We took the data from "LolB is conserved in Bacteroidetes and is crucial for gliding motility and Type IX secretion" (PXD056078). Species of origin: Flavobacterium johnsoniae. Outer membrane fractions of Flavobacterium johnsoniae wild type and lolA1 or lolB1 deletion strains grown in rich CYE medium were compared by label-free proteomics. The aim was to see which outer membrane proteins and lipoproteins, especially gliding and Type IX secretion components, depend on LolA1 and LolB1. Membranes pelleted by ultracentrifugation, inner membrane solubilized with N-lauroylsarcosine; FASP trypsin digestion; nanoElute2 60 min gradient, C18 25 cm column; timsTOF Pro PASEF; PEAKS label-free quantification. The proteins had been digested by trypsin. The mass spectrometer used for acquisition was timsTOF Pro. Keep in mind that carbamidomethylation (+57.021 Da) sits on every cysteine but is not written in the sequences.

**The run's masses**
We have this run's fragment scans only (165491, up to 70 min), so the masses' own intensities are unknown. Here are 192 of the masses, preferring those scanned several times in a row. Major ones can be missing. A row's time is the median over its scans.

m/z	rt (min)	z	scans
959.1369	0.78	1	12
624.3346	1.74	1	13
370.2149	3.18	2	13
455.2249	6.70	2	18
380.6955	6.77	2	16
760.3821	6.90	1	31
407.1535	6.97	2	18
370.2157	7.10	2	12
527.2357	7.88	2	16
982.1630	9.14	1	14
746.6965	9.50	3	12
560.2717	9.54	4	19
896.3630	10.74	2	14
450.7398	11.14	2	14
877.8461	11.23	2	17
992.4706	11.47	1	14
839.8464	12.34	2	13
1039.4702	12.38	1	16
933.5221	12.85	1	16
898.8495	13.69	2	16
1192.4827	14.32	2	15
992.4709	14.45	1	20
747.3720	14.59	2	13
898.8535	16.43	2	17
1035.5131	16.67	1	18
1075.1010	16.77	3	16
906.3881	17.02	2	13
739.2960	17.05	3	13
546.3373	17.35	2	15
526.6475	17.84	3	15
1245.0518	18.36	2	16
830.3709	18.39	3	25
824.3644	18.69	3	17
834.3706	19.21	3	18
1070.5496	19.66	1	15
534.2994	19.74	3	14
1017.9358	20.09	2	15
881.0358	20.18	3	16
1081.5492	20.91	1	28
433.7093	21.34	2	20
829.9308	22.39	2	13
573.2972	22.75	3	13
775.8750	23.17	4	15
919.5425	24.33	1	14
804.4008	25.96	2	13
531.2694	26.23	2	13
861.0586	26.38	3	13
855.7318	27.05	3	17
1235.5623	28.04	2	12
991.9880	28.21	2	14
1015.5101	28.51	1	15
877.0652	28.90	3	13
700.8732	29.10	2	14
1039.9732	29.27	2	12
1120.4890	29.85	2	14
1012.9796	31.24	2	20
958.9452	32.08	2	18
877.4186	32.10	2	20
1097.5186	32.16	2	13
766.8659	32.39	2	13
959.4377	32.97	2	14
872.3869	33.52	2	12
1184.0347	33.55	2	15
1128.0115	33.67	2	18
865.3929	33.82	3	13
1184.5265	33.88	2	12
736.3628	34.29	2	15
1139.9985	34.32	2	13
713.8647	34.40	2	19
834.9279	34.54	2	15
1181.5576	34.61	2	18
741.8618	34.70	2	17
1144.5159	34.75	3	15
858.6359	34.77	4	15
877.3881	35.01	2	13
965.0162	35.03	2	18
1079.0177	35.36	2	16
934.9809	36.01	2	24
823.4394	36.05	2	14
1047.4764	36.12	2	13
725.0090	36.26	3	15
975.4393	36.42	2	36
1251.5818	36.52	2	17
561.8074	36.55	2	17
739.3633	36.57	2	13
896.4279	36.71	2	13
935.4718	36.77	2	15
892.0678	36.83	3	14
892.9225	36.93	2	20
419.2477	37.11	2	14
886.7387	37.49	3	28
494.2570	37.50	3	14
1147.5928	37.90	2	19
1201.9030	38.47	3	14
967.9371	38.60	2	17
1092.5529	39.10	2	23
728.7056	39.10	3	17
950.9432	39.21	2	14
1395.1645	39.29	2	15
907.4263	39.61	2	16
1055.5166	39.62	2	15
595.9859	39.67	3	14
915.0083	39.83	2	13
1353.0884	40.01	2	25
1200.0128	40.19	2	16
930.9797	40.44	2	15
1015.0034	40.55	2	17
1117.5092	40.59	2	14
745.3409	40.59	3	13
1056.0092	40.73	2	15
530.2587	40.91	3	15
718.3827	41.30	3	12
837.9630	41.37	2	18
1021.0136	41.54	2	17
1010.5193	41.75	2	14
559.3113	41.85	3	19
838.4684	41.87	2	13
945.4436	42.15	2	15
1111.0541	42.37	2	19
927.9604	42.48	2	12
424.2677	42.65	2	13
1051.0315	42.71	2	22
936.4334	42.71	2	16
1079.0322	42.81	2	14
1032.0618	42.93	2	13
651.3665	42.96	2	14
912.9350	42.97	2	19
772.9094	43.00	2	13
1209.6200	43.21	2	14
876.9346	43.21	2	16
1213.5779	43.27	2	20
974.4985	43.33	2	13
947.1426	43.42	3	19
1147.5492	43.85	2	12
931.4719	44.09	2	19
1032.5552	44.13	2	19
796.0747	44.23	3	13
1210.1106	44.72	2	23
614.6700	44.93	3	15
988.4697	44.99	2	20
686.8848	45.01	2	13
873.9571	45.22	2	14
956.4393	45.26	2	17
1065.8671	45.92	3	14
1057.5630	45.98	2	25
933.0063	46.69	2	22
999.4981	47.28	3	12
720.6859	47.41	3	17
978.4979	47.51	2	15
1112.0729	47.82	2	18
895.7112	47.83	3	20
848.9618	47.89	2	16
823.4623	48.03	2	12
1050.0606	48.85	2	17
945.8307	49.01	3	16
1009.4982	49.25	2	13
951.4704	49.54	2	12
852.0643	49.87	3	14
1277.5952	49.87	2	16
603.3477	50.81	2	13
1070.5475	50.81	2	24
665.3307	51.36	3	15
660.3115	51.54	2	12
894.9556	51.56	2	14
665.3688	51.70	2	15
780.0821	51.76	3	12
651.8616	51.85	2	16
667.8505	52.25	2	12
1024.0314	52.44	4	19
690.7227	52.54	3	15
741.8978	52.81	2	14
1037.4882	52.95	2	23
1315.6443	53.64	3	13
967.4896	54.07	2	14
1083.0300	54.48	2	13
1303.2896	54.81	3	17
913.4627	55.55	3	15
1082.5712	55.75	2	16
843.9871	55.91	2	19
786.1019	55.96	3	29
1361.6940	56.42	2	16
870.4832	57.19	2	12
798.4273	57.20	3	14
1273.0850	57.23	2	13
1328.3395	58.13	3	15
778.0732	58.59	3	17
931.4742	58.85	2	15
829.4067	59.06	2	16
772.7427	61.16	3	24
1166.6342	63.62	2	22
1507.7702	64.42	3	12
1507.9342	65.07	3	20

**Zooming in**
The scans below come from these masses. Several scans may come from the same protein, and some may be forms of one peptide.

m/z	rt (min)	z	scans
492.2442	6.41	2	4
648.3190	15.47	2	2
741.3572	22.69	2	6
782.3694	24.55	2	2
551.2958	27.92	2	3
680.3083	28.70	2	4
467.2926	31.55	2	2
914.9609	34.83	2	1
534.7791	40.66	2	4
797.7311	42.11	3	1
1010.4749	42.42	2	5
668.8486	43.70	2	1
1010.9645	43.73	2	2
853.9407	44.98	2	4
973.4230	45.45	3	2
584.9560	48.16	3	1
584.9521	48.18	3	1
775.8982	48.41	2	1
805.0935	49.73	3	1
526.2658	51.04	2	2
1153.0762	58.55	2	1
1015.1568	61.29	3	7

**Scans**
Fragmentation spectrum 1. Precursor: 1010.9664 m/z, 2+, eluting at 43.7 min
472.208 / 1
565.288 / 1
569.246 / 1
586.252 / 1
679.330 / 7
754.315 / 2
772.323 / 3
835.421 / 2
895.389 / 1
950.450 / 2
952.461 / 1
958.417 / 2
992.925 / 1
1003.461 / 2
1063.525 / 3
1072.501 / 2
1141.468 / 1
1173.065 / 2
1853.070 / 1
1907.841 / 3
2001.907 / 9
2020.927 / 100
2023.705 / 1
Sequence: IGEN(deam)GNWWIDGVDTGTSAK
Confidence: 0.80
Protein: PKD domain containing protein (Fjoh_1873, A5FIR6), if the peptide is right
Explained peaks: {"b5+": 472.208, "b6+": 586.252, "y7+": 679.330, "b7-H2O+": 754.315, "b7+": 772.323, "y9+": 835.421, "y10+": 950.450, "b8+": 958.417, "y11+": 1063.525, "y18+": 1907.841, "prec+": 2020.927}

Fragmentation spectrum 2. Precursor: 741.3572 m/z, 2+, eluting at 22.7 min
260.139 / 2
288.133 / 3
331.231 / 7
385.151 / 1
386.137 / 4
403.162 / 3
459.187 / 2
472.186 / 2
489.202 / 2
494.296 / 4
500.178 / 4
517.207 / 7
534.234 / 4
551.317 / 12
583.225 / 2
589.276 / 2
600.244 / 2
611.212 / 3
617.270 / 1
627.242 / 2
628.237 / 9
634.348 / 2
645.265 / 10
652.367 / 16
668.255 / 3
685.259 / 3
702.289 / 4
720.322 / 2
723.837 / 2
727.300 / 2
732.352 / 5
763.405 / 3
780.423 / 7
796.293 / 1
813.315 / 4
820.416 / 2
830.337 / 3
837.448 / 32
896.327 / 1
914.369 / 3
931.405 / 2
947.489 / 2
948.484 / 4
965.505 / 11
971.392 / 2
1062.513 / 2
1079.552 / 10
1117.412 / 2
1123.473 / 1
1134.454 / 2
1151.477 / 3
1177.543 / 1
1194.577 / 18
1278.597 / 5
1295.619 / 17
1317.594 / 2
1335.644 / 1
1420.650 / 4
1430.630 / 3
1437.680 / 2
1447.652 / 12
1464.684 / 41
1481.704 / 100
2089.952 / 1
Sequence: WTDNQGQTGYLAK
Confidence: 0.99
Protein: PKD domain containing protein (Fjoh_1873, A5FIR6)
Explained peaks: {"a2+": 260.139, "b2+": 288.133, "y3+": 331.231, "b3-H2O+": 385.151, "b3+": 403.162, "TDNQ internal": 459.187, "y4+": 494.296, "b4-NH3+": 500.178, "b4+": 517.207, "y5+": 551.317, "y11-NH3++": 589.276, "a5+": 617.270, "b5-H2O+": 627.242, "b5-NH3+": 628.237, "y6-H2O+": 634.348, "b5+": 645.265, "y6+": 652.367, "b6-NH3+": 685.259, "b6+": 702.289, "prec-H2O++": 732.352, "y7-NH3+": 763.405, "y7+": 780.423, "b7-NH3+": 813.315, "y8-NH3+": 820.416, "b7+": 830.337, "y8+": 837.448, "b8-NH3+": 914.369, "b8+": 931.405, "y9-H2O+": 947.489, "y9-NH3+": 948.484, "y9+": 965.505, "b9-NH3+": 971.392, "y10-NH3+": 1062.513, "y10+": 1079.552, "b10-NH3+": 1134.454, "b10+": 1151.477, "y11-NH3+": 1177.543, "y11+": 1194.577, "y12-NH3+": 1278.597, "y12+": 1295.619, "b12-H2O+": 1317.594, "prec+": 1481.704}

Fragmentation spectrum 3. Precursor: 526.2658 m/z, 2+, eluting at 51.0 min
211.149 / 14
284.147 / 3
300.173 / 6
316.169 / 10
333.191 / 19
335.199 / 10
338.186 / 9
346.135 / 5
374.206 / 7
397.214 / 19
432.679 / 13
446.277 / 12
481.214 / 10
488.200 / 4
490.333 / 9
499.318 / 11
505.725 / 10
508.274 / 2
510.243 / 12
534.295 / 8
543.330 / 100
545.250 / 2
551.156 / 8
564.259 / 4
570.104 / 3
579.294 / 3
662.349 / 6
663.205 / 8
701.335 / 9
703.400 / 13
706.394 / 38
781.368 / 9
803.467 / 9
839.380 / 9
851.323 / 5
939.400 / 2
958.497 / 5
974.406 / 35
Sequence: (pyro)-QSFYPLWK
Confidence: 0.99
Protein: PKD domain containing protein (Fjoh_1873, A5FIR6)
Explained peaks: {"LW internal": 300.173, "y2-NH3+": 316.169, "y2+": 333.191, "YPL internal": 374.206, "y3+": 446.277, "y4+": 543.330, "b6-H2O+": 701.335, "y5+": 706.394}

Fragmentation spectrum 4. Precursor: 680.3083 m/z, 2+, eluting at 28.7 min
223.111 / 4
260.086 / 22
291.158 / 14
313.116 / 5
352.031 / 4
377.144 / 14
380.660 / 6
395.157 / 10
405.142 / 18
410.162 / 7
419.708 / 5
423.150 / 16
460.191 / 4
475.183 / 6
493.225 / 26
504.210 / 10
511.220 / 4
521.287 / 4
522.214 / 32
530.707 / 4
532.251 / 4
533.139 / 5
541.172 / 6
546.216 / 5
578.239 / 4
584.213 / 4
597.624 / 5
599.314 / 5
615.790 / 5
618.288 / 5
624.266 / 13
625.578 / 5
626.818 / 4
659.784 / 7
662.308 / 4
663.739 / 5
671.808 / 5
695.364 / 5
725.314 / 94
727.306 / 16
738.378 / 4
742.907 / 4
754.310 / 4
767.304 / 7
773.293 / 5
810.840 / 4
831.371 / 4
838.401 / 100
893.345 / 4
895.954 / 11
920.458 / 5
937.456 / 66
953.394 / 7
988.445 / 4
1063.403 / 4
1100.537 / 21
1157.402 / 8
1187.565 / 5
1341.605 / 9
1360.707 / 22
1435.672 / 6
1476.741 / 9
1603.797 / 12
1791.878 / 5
Sequence: DGSYVITMSDGSK
Confidence: 0.99
Protein: PKD domain containing protein (Fjoh_1873, A5FIR6)
Explained peaks: {"b3+": 260.086, "a4+": 395.157, "b4-H2O+": 405.142, "y8++": 419.708, "b4+": 423.150, "y5+": 493.225, "b5-H2O+": 504.210, "b5+": 522.214, "y6+": 624.266, "prec-NH3++": 671.808, "y7+": 725.314, "y8+": 838.401, "y9+": 937.456, "y10+": 1100.537, "y11+": 1187.565}

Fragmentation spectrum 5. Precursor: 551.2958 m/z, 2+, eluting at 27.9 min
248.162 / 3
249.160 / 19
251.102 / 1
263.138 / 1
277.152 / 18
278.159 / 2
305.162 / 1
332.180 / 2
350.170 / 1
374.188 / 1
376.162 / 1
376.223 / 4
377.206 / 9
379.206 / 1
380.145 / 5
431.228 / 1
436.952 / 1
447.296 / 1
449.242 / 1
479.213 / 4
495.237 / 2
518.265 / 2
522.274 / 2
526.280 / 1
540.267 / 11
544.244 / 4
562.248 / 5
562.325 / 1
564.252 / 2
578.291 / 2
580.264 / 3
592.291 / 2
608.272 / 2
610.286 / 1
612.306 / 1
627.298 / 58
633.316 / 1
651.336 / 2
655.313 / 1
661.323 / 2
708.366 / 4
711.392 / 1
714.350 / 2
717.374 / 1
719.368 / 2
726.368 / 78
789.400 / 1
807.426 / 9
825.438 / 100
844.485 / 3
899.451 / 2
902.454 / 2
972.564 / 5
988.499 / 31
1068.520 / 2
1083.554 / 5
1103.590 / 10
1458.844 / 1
Sequence: LYVVSYETK
Confidence: 0.99
Protein: PKD domain containing protein (Fjoh_1873, A5FIR6)
Explained peaks: {"y2+": 248.162, "a2+": 249.160, "SY internal": 251.102, "YV internal": 263.138, "b2+": 277.152, "VSY internal": 350.170, "b3+": 376.223, "y3+": 377.206, "SYE internal": 380.145, "YVVS internal": 449.242, "VSYE internal": 479.213, "y4+": 540.267, "b5+": 562.325, "y5+": 627.298, "y6-H2O+": 708.366, "y6+": 726.368, "y7-H2O+": 807.426, "y7+": 825.438, "y8+": 988.499}

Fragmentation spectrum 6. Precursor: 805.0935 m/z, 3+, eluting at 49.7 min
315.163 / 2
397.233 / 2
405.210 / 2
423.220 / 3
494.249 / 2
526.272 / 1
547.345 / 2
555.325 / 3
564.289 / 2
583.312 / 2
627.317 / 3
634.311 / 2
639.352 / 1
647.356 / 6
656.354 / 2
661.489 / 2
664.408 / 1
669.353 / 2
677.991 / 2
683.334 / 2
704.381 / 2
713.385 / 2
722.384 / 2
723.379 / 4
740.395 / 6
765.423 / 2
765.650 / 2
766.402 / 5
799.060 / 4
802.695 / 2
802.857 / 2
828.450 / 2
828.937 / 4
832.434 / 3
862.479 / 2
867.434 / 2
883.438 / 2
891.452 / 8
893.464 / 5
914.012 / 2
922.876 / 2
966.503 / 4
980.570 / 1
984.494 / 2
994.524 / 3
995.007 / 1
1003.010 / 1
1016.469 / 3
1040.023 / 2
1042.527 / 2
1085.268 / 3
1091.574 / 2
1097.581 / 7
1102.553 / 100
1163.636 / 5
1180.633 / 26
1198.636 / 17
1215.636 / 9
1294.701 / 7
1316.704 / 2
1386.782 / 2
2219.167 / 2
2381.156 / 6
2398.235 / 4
Sequence: TISINASAPEITLPNPAGGFTVDK
Confidence: 0.90
Protein: PKD domain containing protein (Fjoh_1873, A5FIR6)
Explained peaks: {"GFTV internal": 405.210, "y10-H2O++": 494.249, "b6-NH3+": 583.312, "b7-H2O+": 669.353, "y7+": 723.379, "b8-H2O+": 740.395, "y16++": 828.450, "y9+": 891.452, "b10-H2O+": 966.503, "b10+": 984.494, "y22-NH3++": 1091.574, "b11+": 1097.581, "y11+": 1102.553, "b12-H2O+": 1180.633, "b12+": 1198.636, "y12+": 1215.636, "b13-NH3+": 1294.701, "y13+": 1316.704}

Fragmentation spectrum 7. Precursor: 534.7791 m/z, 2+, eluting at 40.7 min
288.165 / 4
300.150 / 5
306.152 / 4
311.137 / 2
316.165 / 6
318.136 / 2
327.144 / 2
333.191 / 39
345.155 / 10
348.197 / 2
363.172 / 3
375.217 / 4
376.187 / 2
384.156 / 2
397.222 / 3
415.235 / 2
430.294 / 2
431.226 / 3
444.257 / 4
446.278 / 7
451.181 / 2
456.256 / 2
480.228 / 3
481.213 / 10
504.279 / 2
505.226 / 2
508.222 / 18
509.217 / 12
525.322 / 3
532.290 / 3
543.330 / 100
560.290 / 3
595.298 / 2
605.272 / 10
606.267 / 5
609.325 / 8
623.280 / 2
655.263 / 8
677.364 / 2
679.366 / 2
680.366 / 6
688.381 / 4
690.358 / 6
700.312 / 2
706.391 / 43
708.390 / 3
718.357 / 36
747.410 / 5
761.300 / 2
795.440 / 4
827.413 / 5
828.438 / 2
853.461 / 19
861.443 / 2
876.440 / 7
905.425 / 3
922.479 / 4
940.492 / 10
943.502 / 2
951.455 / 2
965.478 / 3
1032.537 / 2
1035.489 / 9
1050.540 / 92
Relative to scan 3, the neutral mass is about 17.03 Da heavier. Shared peaks include scan 3's y2+, y3+, y4+ and y5+.
Sequence: QSFYPLWK
Confidence: 0.99
Protein: PKD domain containing protein (Fjoh_1873, A5FIR6)
Explained peaks: {"FY internal": 311.137, "y2-NH3+": 316.165, "y2+": 333.191, "b3-H2O+": 345.155, "b3+": 363.172, "PLW internal": 397.222, "y3+": 446.278, "b4-H2O+": 508.222, "y4-H2O+": 525.322, "y4+": 543.330, "YPLW internal": 560.290, "b5-H2O+": 605.272, "b5+": 623.280, "y5+": 706.391, "b6-H2O+": 718.357, "y6+": 853.461, "b7-NH3+": 905.425, "y7-H2O+": 922.479, "y7+": 940.492}

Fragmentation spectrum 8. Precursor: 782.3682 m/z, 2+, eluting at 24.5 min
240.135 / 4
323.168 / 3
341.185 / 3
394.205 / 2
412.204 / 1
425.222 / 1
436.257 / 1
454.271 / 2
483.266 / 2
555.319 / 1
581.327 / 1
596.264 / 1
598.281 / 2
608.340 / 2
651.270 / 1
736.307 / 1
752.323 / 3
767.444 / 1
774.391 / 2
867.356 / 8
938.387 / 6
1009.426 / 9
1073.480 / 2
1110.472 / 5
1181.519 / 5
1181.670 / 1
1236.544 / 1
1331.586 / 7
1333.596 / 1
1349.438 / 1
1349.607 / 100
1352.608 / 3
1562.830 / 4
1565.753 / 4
Sequence: TLPAATAADTDETMR
Confidence: 0.99
Protein: PKD domain containing protein (Fjoh_1873, A5FIR6)
Explained peaks: {"PAA internal": 240.135, "PAAT internal": 341.185, "b5-H2O+": 436.257, "b5+": 454.271, "b6+": 555.319, "b7-H2O+": 608.340, "y5+": 651.270, "y6+": 752.323, "y7+": 867.356, "y8+": 938.387, "y9+": 1009.426, "y10+": 1110.472, "y11+": 1181.519, "y13-H2O+": 1331.586, "y13+": 1349.607}

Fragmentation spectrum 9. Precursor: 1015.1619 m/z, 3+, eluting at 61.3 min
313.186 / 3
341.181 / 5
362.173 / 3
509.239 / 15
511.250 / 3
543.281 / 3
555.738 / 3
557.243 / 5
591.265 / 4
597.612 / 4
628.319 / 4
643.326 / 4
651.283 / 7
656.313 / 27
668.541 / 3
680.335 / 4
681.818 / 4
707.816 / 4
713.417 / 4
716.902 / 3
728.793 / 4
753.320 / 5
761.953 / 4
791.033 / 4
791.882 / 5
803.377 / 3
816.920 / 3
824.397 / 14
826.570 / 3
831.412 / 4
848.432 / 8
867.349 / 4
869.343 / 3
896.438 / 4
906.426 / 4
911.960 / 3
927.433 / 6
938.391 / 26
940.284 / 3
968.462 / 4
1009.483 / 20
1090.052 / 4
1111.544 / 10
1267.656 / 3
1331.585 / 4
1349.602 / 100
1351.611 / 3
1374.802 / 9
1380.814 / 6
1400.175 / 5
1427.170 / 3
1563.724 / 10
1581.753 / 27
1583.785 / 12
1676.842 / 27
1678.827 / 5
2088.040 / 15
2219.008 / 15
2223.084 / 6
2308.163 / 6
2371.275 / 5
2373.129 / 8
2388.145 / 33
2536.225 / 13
Compared with scan 8, this peptide measures about 1479.74 Da heavier. Recurring here: that scan's y5+, y7+, y8+ and y13+.
Sequence: VFDFFPAPGQFINTLPAATAADTDETMR
Confidence: 0.90
Protein: PKD domain containing protein (Fjoh_1873, A5FIR6)
Explained peaks: {"PAAT internal": 341.181, "b3+": 362.173, "b4+": 509.239, "y10++": 555.738, "FDFF internal": 557.243, "y11++": 591.265, "y5+": 651.283, "b5+": 656.313, "b7+": 824.397, "y7+": 867.349, "y8+": 938.391, "prec-NH3+++": 1009.483, "y13-H2O+": 1331.585, "y13+": 1349.602, "y15+": 1563.724, "b14+": 1581.753, "b15-H2O+": 1676.842, "b20-H2O+": 2088.040, "y23+": 2388.145}

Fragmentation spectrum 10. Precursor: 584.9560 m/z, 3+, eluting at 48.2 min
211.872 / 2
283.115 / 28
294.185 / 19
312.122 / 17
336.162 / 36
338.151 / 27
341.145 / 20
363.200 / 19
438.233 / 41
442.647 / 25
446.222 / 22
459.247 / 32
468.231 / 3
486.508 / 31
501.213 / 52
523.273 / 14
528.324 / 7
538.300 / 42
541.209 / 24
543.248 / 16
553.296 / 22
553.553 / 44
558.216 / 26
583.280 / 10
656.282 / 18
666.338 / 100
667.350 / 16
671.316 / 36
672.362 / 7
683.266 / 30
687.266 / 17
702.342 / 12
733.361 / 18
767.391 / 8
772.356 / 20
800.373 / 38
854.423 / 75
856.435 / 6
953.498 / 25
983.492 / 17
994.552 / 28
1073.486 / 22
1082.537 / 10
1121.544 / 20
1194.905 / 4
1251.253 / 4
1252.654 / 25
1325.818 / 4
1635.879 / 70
Sequence: AEGGWLGEVSTEVSGFK
Confidence: 0.99
Protein: PKD domain containing protein (Fjoh_1873, A5FIR6)
Explained peaks: {"y2+": 294.185, "y4+": 438.233, "b5+": 501.213, "y6+": 666.338, "b7+": 671.316, "y7+": 767.391, "b8+": 800.373, "y8+": 854.423, "y9+": 953.498, "y10+": 1082.537, "y11-H2O+": 1121.544, "y12+": 1252.654}

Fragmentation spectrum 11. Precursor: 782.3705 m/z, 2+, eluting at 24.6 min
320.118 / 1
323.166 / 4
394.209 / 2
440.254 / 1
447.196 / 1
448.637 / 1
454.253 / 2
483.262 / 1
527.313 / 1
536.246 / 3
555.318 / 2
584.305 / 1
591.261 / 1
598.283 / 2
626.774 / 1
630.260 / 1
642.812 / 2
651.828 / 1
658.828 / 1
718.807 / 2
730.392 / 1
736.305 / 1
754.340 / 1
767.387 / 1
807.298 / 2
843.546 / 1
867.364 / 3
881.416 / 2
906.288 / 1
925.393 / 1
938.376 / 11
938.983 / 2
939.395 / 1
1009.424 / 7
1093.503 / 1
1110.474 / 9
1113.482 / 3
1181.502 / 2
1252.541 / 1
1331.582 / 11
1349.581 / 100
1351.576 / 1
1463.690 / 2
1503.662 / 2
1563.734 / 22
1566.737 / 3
The same precursor as scan 8 and at about the same time. The peaks in common include scan 8's b6+, y7+, y8+, y9+, y10+, y11+ and y13+.
Sequence: TLPAATAADTDETMR
Confidence: 0.99
Protein: PKD domain containing protein (Fjoh_1873, A5FIR6)
Explained peaks: {"a6+": 527.313, "y4+": 536.246, "b6+": 555.318, "y11++": 591.261, "y12++": 626.774, "y7+": 867.364, "y8+": 938.376, "y9+": 1009.424, "y10+": 1110.474, "y11+": 1181.502, "y12+": 1252.541, "y13-H2O+": 1331.582, "y13+": 1349.581, "prec+": 1563.734}

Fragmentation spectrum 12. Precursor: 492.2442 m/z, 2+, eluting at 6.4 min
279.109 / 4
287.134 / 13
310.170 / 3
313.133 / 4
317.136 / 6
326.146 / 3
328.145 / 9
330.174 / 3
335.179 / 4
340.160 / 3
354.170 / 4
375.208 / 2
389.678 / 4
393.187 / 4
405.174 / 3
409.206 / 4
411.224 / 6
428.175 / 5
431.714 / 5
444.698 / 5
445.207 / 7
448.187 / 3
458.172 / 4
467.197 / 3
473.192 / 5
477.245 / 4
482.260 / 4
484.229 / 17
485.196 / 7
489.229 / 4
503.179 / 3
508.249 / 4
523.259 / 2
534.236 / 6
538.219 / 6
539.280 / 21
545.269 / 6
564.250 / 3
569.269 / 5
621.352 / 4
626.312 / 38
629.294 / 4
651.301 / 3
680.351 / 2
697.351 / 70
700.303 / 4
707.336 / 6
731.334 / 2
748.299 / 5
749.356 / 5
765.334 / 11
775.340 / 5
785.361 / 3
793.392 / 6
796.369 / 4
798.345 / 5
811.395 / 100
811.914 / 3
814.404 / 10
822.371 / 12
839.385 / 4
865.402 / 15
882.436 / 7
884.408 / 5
Sequence: TANASGATYK
Confidence: 0.99
Protein: PKD domain containing protein (Fjoh_1873, A5FIR6)
Explained peaks: {"b3+": 287.134, "y2+": 310.170, "b4-H2O+": 340.160, "y3+": 411.224, "b5-NH3+": 428.175, "b5+": 445.207, "y4+": 482.260, "b6-NH3+": 485.196, "y5+": 539.280, "y6+": 626.312, "y7+": 697.351, "y8-H2O+": 793.392, "y8+": 811.395, "y9-NH3+": 865.402, "y9+": 882.436}

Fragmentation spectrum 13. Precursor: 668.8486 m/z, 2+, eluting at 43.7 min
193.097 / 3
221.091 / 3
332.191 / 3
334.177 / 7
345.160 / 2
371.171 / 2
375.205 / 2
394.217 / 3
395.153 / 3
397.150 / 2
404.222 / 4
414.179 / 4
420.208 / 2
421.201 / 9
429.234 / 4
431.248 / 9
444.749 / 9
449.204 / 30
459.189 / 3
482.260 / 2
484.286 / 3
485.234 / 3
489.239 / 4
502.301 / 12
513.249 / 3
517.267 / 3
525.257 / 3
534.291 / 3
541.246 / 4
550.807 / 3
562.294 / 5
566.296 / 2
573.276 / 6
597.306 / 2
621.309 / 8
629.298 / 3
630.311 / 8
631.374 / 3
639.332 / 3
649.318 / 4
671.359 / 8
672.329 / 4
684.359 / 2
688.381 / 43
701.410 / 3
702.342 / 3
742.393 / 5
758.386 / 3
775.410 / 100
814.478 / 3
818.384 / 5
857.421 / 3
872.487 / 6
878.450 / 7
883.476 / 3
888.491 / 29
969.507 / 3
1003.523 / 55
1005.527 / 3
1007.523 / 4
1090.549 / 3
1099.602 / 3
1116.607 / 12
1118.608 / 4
Sequence: GYIDISWAVNAK
Confidence: 0.99
Protein: PKD domain containing protein (Fjoh_1873, A5FIR6)
Explained peaks: {"a2+": 193.097, "b2+": 221.091, "y3+": 332.191, "b3+": 334.177, "IDIS internal": 429.234, "y8++": 444.749, "b4+": 449.204, "y5+": 502.301, "a5+": 534.291, "b5+": 562.294, "b6+": 649.318, "y6-NH3+": 671.359, "y6+": 688.381, "y7-NH3+": 758.386, "y7+": 775.410, "y8+": 888.491, "y9+": 1003.523, "y10+": 1116.607}

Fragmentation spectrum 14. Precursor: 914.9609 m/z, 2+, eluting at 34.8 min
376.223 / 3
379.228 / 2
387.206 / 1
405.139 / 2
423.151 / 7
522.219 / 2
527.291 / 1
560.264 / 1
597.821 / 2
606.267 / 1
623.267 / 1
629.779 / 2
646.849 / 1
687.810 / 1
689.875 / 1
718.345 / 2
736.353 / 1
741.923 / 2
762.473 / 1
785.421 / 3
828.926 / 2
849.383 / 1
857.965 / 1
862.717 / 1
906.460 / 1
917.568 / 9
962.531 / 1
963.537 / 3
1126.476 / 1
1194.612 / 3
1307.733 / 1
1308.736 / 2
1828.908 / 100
Compared with scan 4, the neutral mass is about 469.31 Da heavier. Recurring here: that scan's b4+ and b5+. Moved by the same mass: that scan's y5+ to 962.531 (y9+ here), y7+ to 1194.612 (y11+ here).
Sequence: DGSYVITMSDGSKLTVR
Confidence: 0.99
Protein: PKD domain containing protein (Fjoh_1873, A5FIR6)
Explained peaks: {"b4-H2O+": 405.139, "b4+": 423.151, "b5+": 522.219, "y11++": 597.821, "b7-H2O+": 718.345, "b7+": 736.353, "y14++": 785.421, "y15++": 828.926, "b8-H2O+": 849.383, "prec-NH3++": 906.460, "y9+": 962.531, "b11+": 1126.476, "y11+": 1194.612, "prec+": 1828.908}

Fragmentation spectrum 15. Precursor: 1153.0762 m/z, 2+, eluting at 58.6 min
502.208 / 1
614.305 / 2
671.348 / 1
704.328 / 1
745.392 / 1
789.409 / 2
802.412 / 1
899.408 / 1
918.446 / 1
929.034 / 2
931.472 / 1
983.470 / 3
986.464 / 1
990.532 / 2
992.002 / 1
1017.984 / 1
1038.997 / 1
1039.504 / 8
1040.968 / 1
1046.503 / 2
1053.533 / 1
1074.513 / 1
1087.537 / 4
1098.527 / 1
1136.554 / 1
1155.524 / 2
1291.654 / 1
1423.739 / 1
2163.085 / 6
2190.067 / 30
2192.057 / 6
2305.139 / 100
Sequence: AEGGWLGEVSTEVSGFKDLNLP
Confidence: 0.90
Protein: PKD domain containing protein (Fjoh_1873, A5FIR6)
Explained peaks: {"b6+": 614.305, "b9+": 899.408, "b10+": 986.464, "y9+": 990.532, "b20++": 1038.997, "b21+": 2190.067, "prec+": 2305.139}

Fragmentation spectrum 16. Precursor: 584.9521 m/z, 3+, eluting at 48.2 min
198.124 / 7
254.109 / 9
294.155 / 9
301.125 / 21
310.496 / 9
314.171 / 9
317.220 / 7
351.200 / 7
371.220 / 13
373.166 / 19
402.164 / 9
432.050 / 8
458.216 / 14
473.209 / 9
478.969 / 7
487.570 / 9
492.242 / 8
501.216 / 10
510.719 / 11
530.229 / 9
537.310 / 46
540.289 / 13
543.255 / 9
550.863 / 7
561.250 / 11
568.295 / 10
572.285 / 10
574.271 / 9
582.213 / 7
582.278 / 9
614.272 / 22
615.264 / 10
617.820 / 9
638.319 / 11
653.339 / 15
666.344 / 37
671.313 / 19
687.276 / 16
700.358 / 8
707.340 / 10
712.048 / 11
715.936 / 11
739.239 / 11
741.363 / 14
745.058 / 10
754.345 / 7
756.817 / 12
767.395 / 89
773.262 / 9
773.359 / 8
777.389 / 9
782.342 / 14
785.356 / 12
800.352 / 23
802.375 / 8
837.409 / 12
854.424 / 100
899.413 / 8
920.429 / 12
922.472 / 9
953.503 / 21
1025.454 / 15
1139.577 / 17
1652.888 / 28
The same precursor as scan 10 and at about the same time. Shared peaks include scan 10's b5+, b7+, y6+, y7+, y8+ and y9+.
Sequence: AEGGWLGEVSTEVSGFK
Confidence: 0.99
Protein: PKD domain containing protein (Fjoh_1873, A5FIR6)
Explained peaks: {"y3+": 351.200, "b5+": 501.216, "y5+": 537.310, "y12-H2O++": 617.820, "y6+": 666.344, "b7+": 671.313, "y7+": 767.395, "b8-H2O+": 782.342, "b8+": 800.352, "y8-NH3+": 837.409, "y8+": 854.424, "b9+": 899.413, "y9+": 953.503, "y11+": 1139.577}

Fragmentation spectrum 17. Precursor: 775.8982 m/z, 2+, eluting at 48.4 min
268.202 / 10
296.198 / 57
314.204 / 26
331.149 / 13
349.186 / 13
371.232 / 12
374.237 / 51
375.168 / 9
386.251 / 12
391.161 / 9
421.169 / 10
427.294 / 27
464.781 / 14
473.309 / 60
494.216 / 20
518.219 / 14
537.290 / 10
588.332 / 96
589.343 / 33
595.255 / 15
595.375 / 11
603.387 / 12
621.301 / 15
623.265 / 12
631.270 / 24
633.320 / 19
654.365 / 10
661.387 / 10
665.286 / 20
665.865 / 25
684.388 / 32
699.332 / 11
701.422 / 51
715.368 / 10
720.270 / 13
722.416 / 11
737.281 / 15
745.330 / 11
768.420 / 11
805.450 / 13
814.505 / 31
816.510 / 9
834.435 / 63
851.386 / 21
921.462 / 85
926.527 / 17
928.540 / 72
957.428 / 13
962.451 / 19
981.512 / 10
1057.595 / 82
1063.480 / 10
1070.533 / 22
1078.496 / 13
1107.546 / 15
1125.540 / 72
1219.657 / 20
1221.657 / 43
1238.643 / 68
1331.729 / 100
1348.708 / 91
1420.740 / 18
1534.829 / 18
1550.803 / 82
Sequence: MAQYENLLDVLNK
Confidence: 0.99
Protein: PKD domain containing protein (Fjoh_1873, A5FIR6)
Explained peaks: {"b3+": 331.149, "y3+": 374.237, "y8++": 464.781, "y4+": 473.309, "b4+": 494.216, "y5+": 588.332, "y11-H2O++": 665.865, "y6-NH3+": 684.388, "y6+": 701.422, "b6-NH3+": 720.270, "b6+": 737.281, "y7+": 814.505, "y8+": 928.540, "y9+": 1057.595, "b9+": 1078.496, "y11+": 1348.708}
Further peaks fit a co-eluting peptide: ITVLGFSGSDILSSR, charge 2, m/z 776.42; its peaks: y3+ 349.186, b4+ 427.294, y8+ 834.435, y9+ 921.462, y12+ 1238.643

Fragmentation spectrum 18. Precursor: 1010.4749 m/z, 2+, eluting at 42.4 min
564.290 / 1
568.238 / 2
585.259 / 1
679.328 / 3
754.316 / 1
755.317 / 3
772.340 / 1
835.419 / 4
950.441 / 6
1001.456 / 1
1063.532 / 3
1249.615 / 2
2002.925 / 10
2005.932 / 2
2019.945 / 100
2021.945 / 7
Sequence: IGENGNWWIDGVDTGTSAK
Confidence: 0.90
Protein: PKD domain containing protein (Fjoh_1873, A5FIR6)
Explained peaks: {"y6+": 564.290, "b6-NH3+": 568.238, "b6+": 585.259, "y7+": 679.328, "b7-NH3+": 754.316, "y9+": 835.419, "y10+": 950.441, "prec-H2O++": 1001.456, "y11+": 1063.532, "y12+": 1249.615, "prec+": 2019.945}

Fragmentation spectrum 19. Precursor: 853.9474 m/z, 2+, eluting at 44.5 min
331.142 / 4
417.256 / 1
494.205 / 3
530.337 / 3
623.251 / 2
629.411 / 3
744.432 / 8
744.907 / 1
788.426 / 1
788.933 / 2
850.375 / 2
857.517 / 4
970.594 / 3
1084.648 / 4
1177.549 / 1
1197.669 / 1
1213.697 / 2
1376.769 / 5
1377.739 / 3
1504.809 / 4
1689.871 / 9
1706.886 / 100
Compared with scan 17, the neutral mass is about 156.10 Da heavier. The peaks in common include that scan's b3+ and b4+. Moved by the same mass: scan 17's y3+ to 530.337 (y4+ here), y4+ to 629.411 (y5+ here), y5+ to 744.432 (y6+ here), y6+ to 857.517 (y7+ here), y7+ to 970.594 (y8+ here).
Sequence: MAQYENLLDVLNKR
Confidence: 0.99
Protein: PKD domain containing protein (Fjoh_1873, A5FIR6)
Explained peaks: {"b3+": 331.142, "y3+": 417.256, "b4+": 494.205, "y4+": 530.337, "b5+": 623.251, "y5+": 629.411, "y6+": 744.432, "y13++": 788.426, "y13++ iso1": 788.933, "b7+": 850.375, "y7+": 857.517, "y8+": 970.594, "y9+": 1084.648, "b10+": 1177.549, "y10+": 1213.697, "y11+": 1376.769, "y12+": 1504.809, "prec+": 1706.886}

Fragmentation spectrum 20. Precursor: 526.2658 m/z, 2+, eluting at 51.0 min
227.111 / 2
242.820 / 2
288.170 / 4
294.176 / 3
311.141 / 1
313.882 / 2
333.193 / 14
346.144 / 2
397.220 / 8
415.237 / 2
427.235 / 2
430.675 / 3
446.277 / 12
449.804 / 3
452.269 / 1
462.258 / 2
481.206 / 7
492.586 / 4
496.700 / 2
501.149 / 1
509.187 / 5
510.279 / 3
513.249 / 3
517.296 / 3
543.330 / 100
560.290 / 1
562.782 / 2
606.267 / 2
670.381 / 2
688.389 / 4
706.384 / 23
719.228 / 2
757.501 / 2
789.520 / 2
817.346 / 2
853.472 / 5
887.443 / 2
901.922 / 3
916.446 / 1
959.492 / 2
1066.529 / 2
Same precursor as scan 3 and at about the same time. Recurring here: scan 3's y2+, y3+, y4+ and y5+.
Sequence: (pyro)-QSFYPLWK
Confidence: 0.99
Protein: PKD domain containing protein (Fjoh_1873, A5FIR6)
Explained peaks: {"FY internal": 311.141, "y2+": 333.193, "b3+": 346.144, "y6++": 427.235, "y3+": 446.277, "y4+": 543.330, "YPLW internal": 560.290, "b5+": 606.267, "y5+": 706.384, "y6+": 853.472}

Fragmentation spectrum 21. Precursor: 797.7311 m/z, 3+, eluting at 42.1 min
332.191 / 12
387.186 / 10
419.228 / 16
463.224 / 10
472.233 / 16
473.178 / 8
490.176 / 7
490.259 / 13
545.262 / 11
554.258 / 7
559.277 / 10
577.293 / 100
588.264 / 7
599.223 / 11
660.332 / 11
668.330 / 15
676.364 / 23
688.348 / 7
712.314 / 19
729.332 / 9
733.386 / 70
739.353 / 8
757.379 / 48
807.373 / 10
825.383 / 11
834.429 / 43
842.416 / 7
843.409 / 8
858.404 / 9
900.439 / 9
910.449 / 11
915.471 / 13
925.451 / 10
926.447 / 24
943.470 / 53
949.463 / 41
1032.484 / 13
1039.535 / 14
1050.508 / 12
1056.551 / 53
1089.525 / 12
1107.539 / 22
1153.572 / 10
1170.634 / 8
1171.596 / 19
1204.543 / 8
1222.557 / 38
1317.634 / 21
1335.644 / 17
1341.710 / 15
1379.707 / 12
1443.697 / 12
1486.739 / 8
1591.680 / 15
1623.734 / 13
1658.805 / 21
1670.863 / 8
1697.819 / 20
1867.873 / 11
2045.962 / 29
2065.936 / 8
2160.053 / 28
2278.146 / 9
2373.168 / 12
Sequence: ITIGSNGNWIIDGTDTGVSASGQK
Confidence: 0.99
Protein: PKD domain containing protein (Fjoh_1873, A5FIR6)
Explained peaks: {"y3+": 332.191, "IDGT internal": 387.186, "y4+": 419.228, "y5+": 490.259, "y12-H2O++": 545.262, "y12++": 554.258, "y6-H2O+": 559.277, "y6+": 577.293, "y14++": 668.330, "y7+": 676.364, "y8+": 733.386, "b8+": 757.379, "y9+": 834.429, "a9+": 915.471, "b9-H2O+": 925.451, "b9-NH3+": 926.447, "b9+": 943.470, "y10+": 949.463, "y21++": 1032.484, "b10-NH3+": 1039.535, "y11+": 1050.508, "b10+": 1056.551, "y12-H2O+": 1089.525, "y12+": 1107.539, "y13-H2O+": 1204.543, "y13+": 1222.557, "y14-H2O+": 1317.634, "y14+": 1335.644, "b16+": 1658.805, "b17-H2O+": 1697.819, "y21-H2O+": 2045.962, "y22-NH3+": 2160.053}

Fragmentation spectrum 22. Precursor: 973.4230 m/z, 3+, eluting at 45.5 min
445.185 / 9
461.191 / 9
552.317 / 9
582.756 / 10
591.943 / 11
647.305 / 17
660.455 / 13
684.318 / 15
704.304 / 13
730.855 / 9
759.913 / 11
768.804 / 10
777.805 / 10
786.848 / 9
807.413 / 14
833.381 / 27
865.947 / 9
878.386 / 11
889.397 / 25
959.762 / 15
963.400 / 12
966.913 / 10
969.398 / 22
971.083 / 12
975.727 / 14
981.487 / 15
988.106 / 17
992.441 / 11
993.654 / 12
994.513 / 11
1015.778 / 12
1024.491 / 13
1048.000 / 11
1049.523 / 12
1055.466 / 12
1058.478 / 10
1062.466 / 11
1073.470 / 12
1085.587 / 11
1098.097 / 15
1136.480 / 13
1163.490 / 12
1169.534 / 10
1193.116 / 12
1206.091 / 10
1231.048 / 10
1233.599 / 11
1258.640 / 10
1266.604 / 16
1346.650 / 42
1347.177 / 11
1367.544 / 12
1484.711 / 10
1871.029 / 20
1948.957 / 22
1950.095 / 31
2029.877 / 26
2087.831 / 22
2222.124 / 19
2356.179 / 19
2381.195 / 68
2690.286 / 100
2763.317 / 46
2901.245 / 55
Sequence: SGTGTNWANPAYEWGYTDNWANTDAR
Confidence: 0.90
Protein: PKD domain containing protein (Fjoh_1873, A5FIR6)
Explained peaks: {"y6+": 647.305, "b7+": 704.304, "y7+": 833.381, "b9+": 889.397, "y16++": 966.913, "b10-NH3+": 969.398, "y9+": 1062.466, "y10+": 1163.490, "y17+": 2029.877}

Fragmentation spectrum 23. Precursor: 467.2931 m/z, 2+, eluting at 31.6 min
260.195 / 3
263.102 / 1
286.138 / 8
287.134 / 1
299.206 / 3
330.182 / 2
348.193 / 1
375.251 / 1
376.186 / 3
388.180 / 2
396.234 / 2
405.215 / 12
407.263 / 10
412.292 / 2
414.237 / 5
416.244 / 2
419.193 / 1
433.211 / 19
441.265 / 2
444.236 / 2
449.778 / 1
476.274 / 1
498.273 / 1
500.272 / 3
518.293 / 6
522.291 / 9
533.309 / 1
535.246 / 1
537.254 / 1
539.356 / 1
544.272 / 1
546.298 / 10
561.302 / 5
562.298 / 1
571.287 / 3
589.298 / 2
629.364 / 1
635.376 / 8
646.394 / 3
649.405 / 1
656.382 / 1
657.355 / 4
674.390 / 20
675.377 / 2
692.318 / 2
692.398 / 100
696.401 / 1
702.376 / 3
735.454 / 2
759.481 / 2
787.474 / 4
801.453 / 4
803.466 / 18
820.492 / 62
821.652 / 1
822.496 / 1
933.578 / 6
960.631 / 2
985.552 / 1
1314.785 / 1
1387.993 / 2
Sequence: LKGIDFIK
Confidence: 0.99
Protein: PKD domain containing protein (Fjoh_1873, A5FIR6)
Explained peaks: {"y2+": 260.195, "DF internal": 263.102, "GID internal": 286.138, "b3+": 299.206, "IDF internal": 376.186, "y3+": 407.263, "b4+": 412.292, "KGID internal": 414.237, "GIDF internal": 433.211, "y4+": 522.291, "y5+": 635.376, "a6+": 646.394, "b6-H2O+": 656.382, "b6-NH3+": 657.355, "b6+": 674.390, "y6-NH3+": 675.377, "y6+": 692.398, "a7+": 759.481, "b7+": 787.474, "y7-NH3+": 803.466, "y7+": 820.492, "prec+": 933.578}

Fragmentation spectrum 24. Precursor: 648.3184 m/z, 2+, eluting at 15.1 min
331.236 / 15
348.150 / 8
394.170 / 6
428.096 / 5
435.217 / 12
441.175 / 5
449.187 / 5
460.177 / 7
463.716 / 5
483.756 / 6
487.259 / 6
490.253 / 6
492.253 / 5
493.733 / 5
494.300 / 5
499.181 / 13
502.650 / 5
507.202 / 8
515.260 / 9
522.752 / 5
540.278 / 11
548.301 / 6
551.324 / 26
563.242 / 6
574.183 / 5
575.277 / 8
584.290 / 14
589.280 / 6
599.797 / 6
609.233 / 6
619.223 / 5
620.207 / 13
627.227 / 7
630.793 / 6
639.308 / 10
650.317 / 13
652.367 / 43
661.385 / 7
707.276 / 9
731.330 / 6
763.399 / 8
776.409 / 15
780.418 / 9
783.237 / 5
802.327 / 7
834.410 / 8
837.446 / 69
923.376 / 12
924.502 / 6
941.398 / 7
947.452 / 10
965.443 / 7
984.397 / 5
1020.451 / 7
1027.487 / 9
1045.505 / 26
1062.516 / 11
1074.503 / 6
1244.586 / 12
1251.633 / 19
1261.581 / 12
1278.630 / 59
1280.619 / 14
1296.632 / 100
Against scan 2, the neutral mass is about 186.08 Da lighter. Recurring here: scan 2's y3+, y4+, y5+, y6+, y7+ and y8+.
Sequence: TDNQGQTGYLAK
Confidence: 0.99
Protein: PKD domain containing protein (Fjoh_1873, A5FIR6)
Explained peaks: {"y3+": 331.236, "b4-H2O+": 441.175, "y4+": 494.300, "b5-NH3+": 499.181, "y10++": 540.278, "y5+": 551.324, "y11-NH3++": 589.280, "b6-NH3+": 627.227, "prec-H2O++": 639.308, "y6+": 652.367, "y7-NH3+": 763.399, "y7+": 780.418, "b8+": 802.327, "y8+": 837.446, "y10-NH3+": 1062.516}

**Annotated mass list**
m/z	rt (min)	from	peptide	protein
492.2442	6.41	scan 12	TANASGATYK	PKD domain containing protein (A5FIR6)
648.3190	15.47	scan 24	TDNQGQTGYLAK	PKD domain containing protein (A5FIR6)
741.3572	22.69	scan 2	WTDNQGQTGYLAK	PKD domain containing protein (A5FIR6)
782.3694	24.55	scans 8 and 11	TLPAATAADTDETMR	PKD domain containing protein (A5FIR6)
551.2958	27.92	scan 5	LYVVSYETK	PKD domain containing protein (A5FIR6)
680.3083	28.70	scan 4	DGSYVITMSDGSK	PKD domain containing protein (A5FIR6)
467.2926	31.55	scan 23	LKGIDFIK	PKD domain containing protein (A5FIR6)
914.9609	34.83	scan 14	DGSYVITMSDGSKLTVR	PKD domain containing protein (A5FIR6)
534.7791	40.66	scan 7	QSFYPLWK	PKD domain containing protein (A5FIR6)
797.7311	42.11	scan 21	ITIGSNGNWIIDGTDTGVSASGQK	PKD domain containing protein (A5FIR6)
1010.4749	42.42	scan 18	IGENGNWWIDGVDTGTSAK	PKD domain containing protein (A5FIR6)
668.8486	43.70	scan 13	GYIDISWAVNAK	PKD domain containing protein (A5FIR6)
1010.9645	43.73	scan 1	IGEN(deam)GNWWIDGVDTGTSAK (uncertain)	PKD domain containing protein (A5FIR6), if the peptide is right
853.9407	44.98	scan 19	MAQYENLLDVLNKR	PKD domain containing protein (A5FIR6)
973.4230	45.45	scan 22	SGTGTNWANPAYEWGYTDNWANTDAR	PKD domain containing protein (A5FIR6)
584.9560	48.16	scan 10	AEGGWLGEVSTEVSGFK	PKD domain containing protein (A5FIR6)
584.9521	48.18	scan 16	AEGGWLGEVSTEVSGFK	PKD domain containing protein (A5FIR6)
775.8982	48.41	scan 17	MAQYENLLDVLNK	PKD domain containing protein (A5FIR6)
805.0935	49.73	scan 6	TISINASAPEITLPNPAGGFTVDK	PKD domain containing protein (A5FIR6)
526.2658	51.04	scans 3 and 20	(pyro)-QSFYPLWK	PKD domain containing protein (A5FIR6)
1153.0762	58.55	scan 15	AEGGWLGEVSTEVSGFKDLNLP	PKD domain containing protein (A5FIR6)
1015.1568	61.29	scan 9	VFDFFPAPGQFINTLPAATAADTDETMR	PKD domain containing protein (A5FIR6)

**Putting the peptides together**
- Scans 2, 3, 4, 5, 6, 7, 8, 9, 10, 11, 12, 13, 14, 15, 16, 17, 18, 19, 20, 21, 22, 23 and 24: 19 peptides of PKD domain containing protein (Fjoh_1873, A5FIR6). These scans cover residues 36-75, 83-101, 113-136, 162-185, 195-204, 261-288, 397-409, 415-422, 441-478, 484-491 and 498-519 of its 519 residues. Scan 1 may belong here too.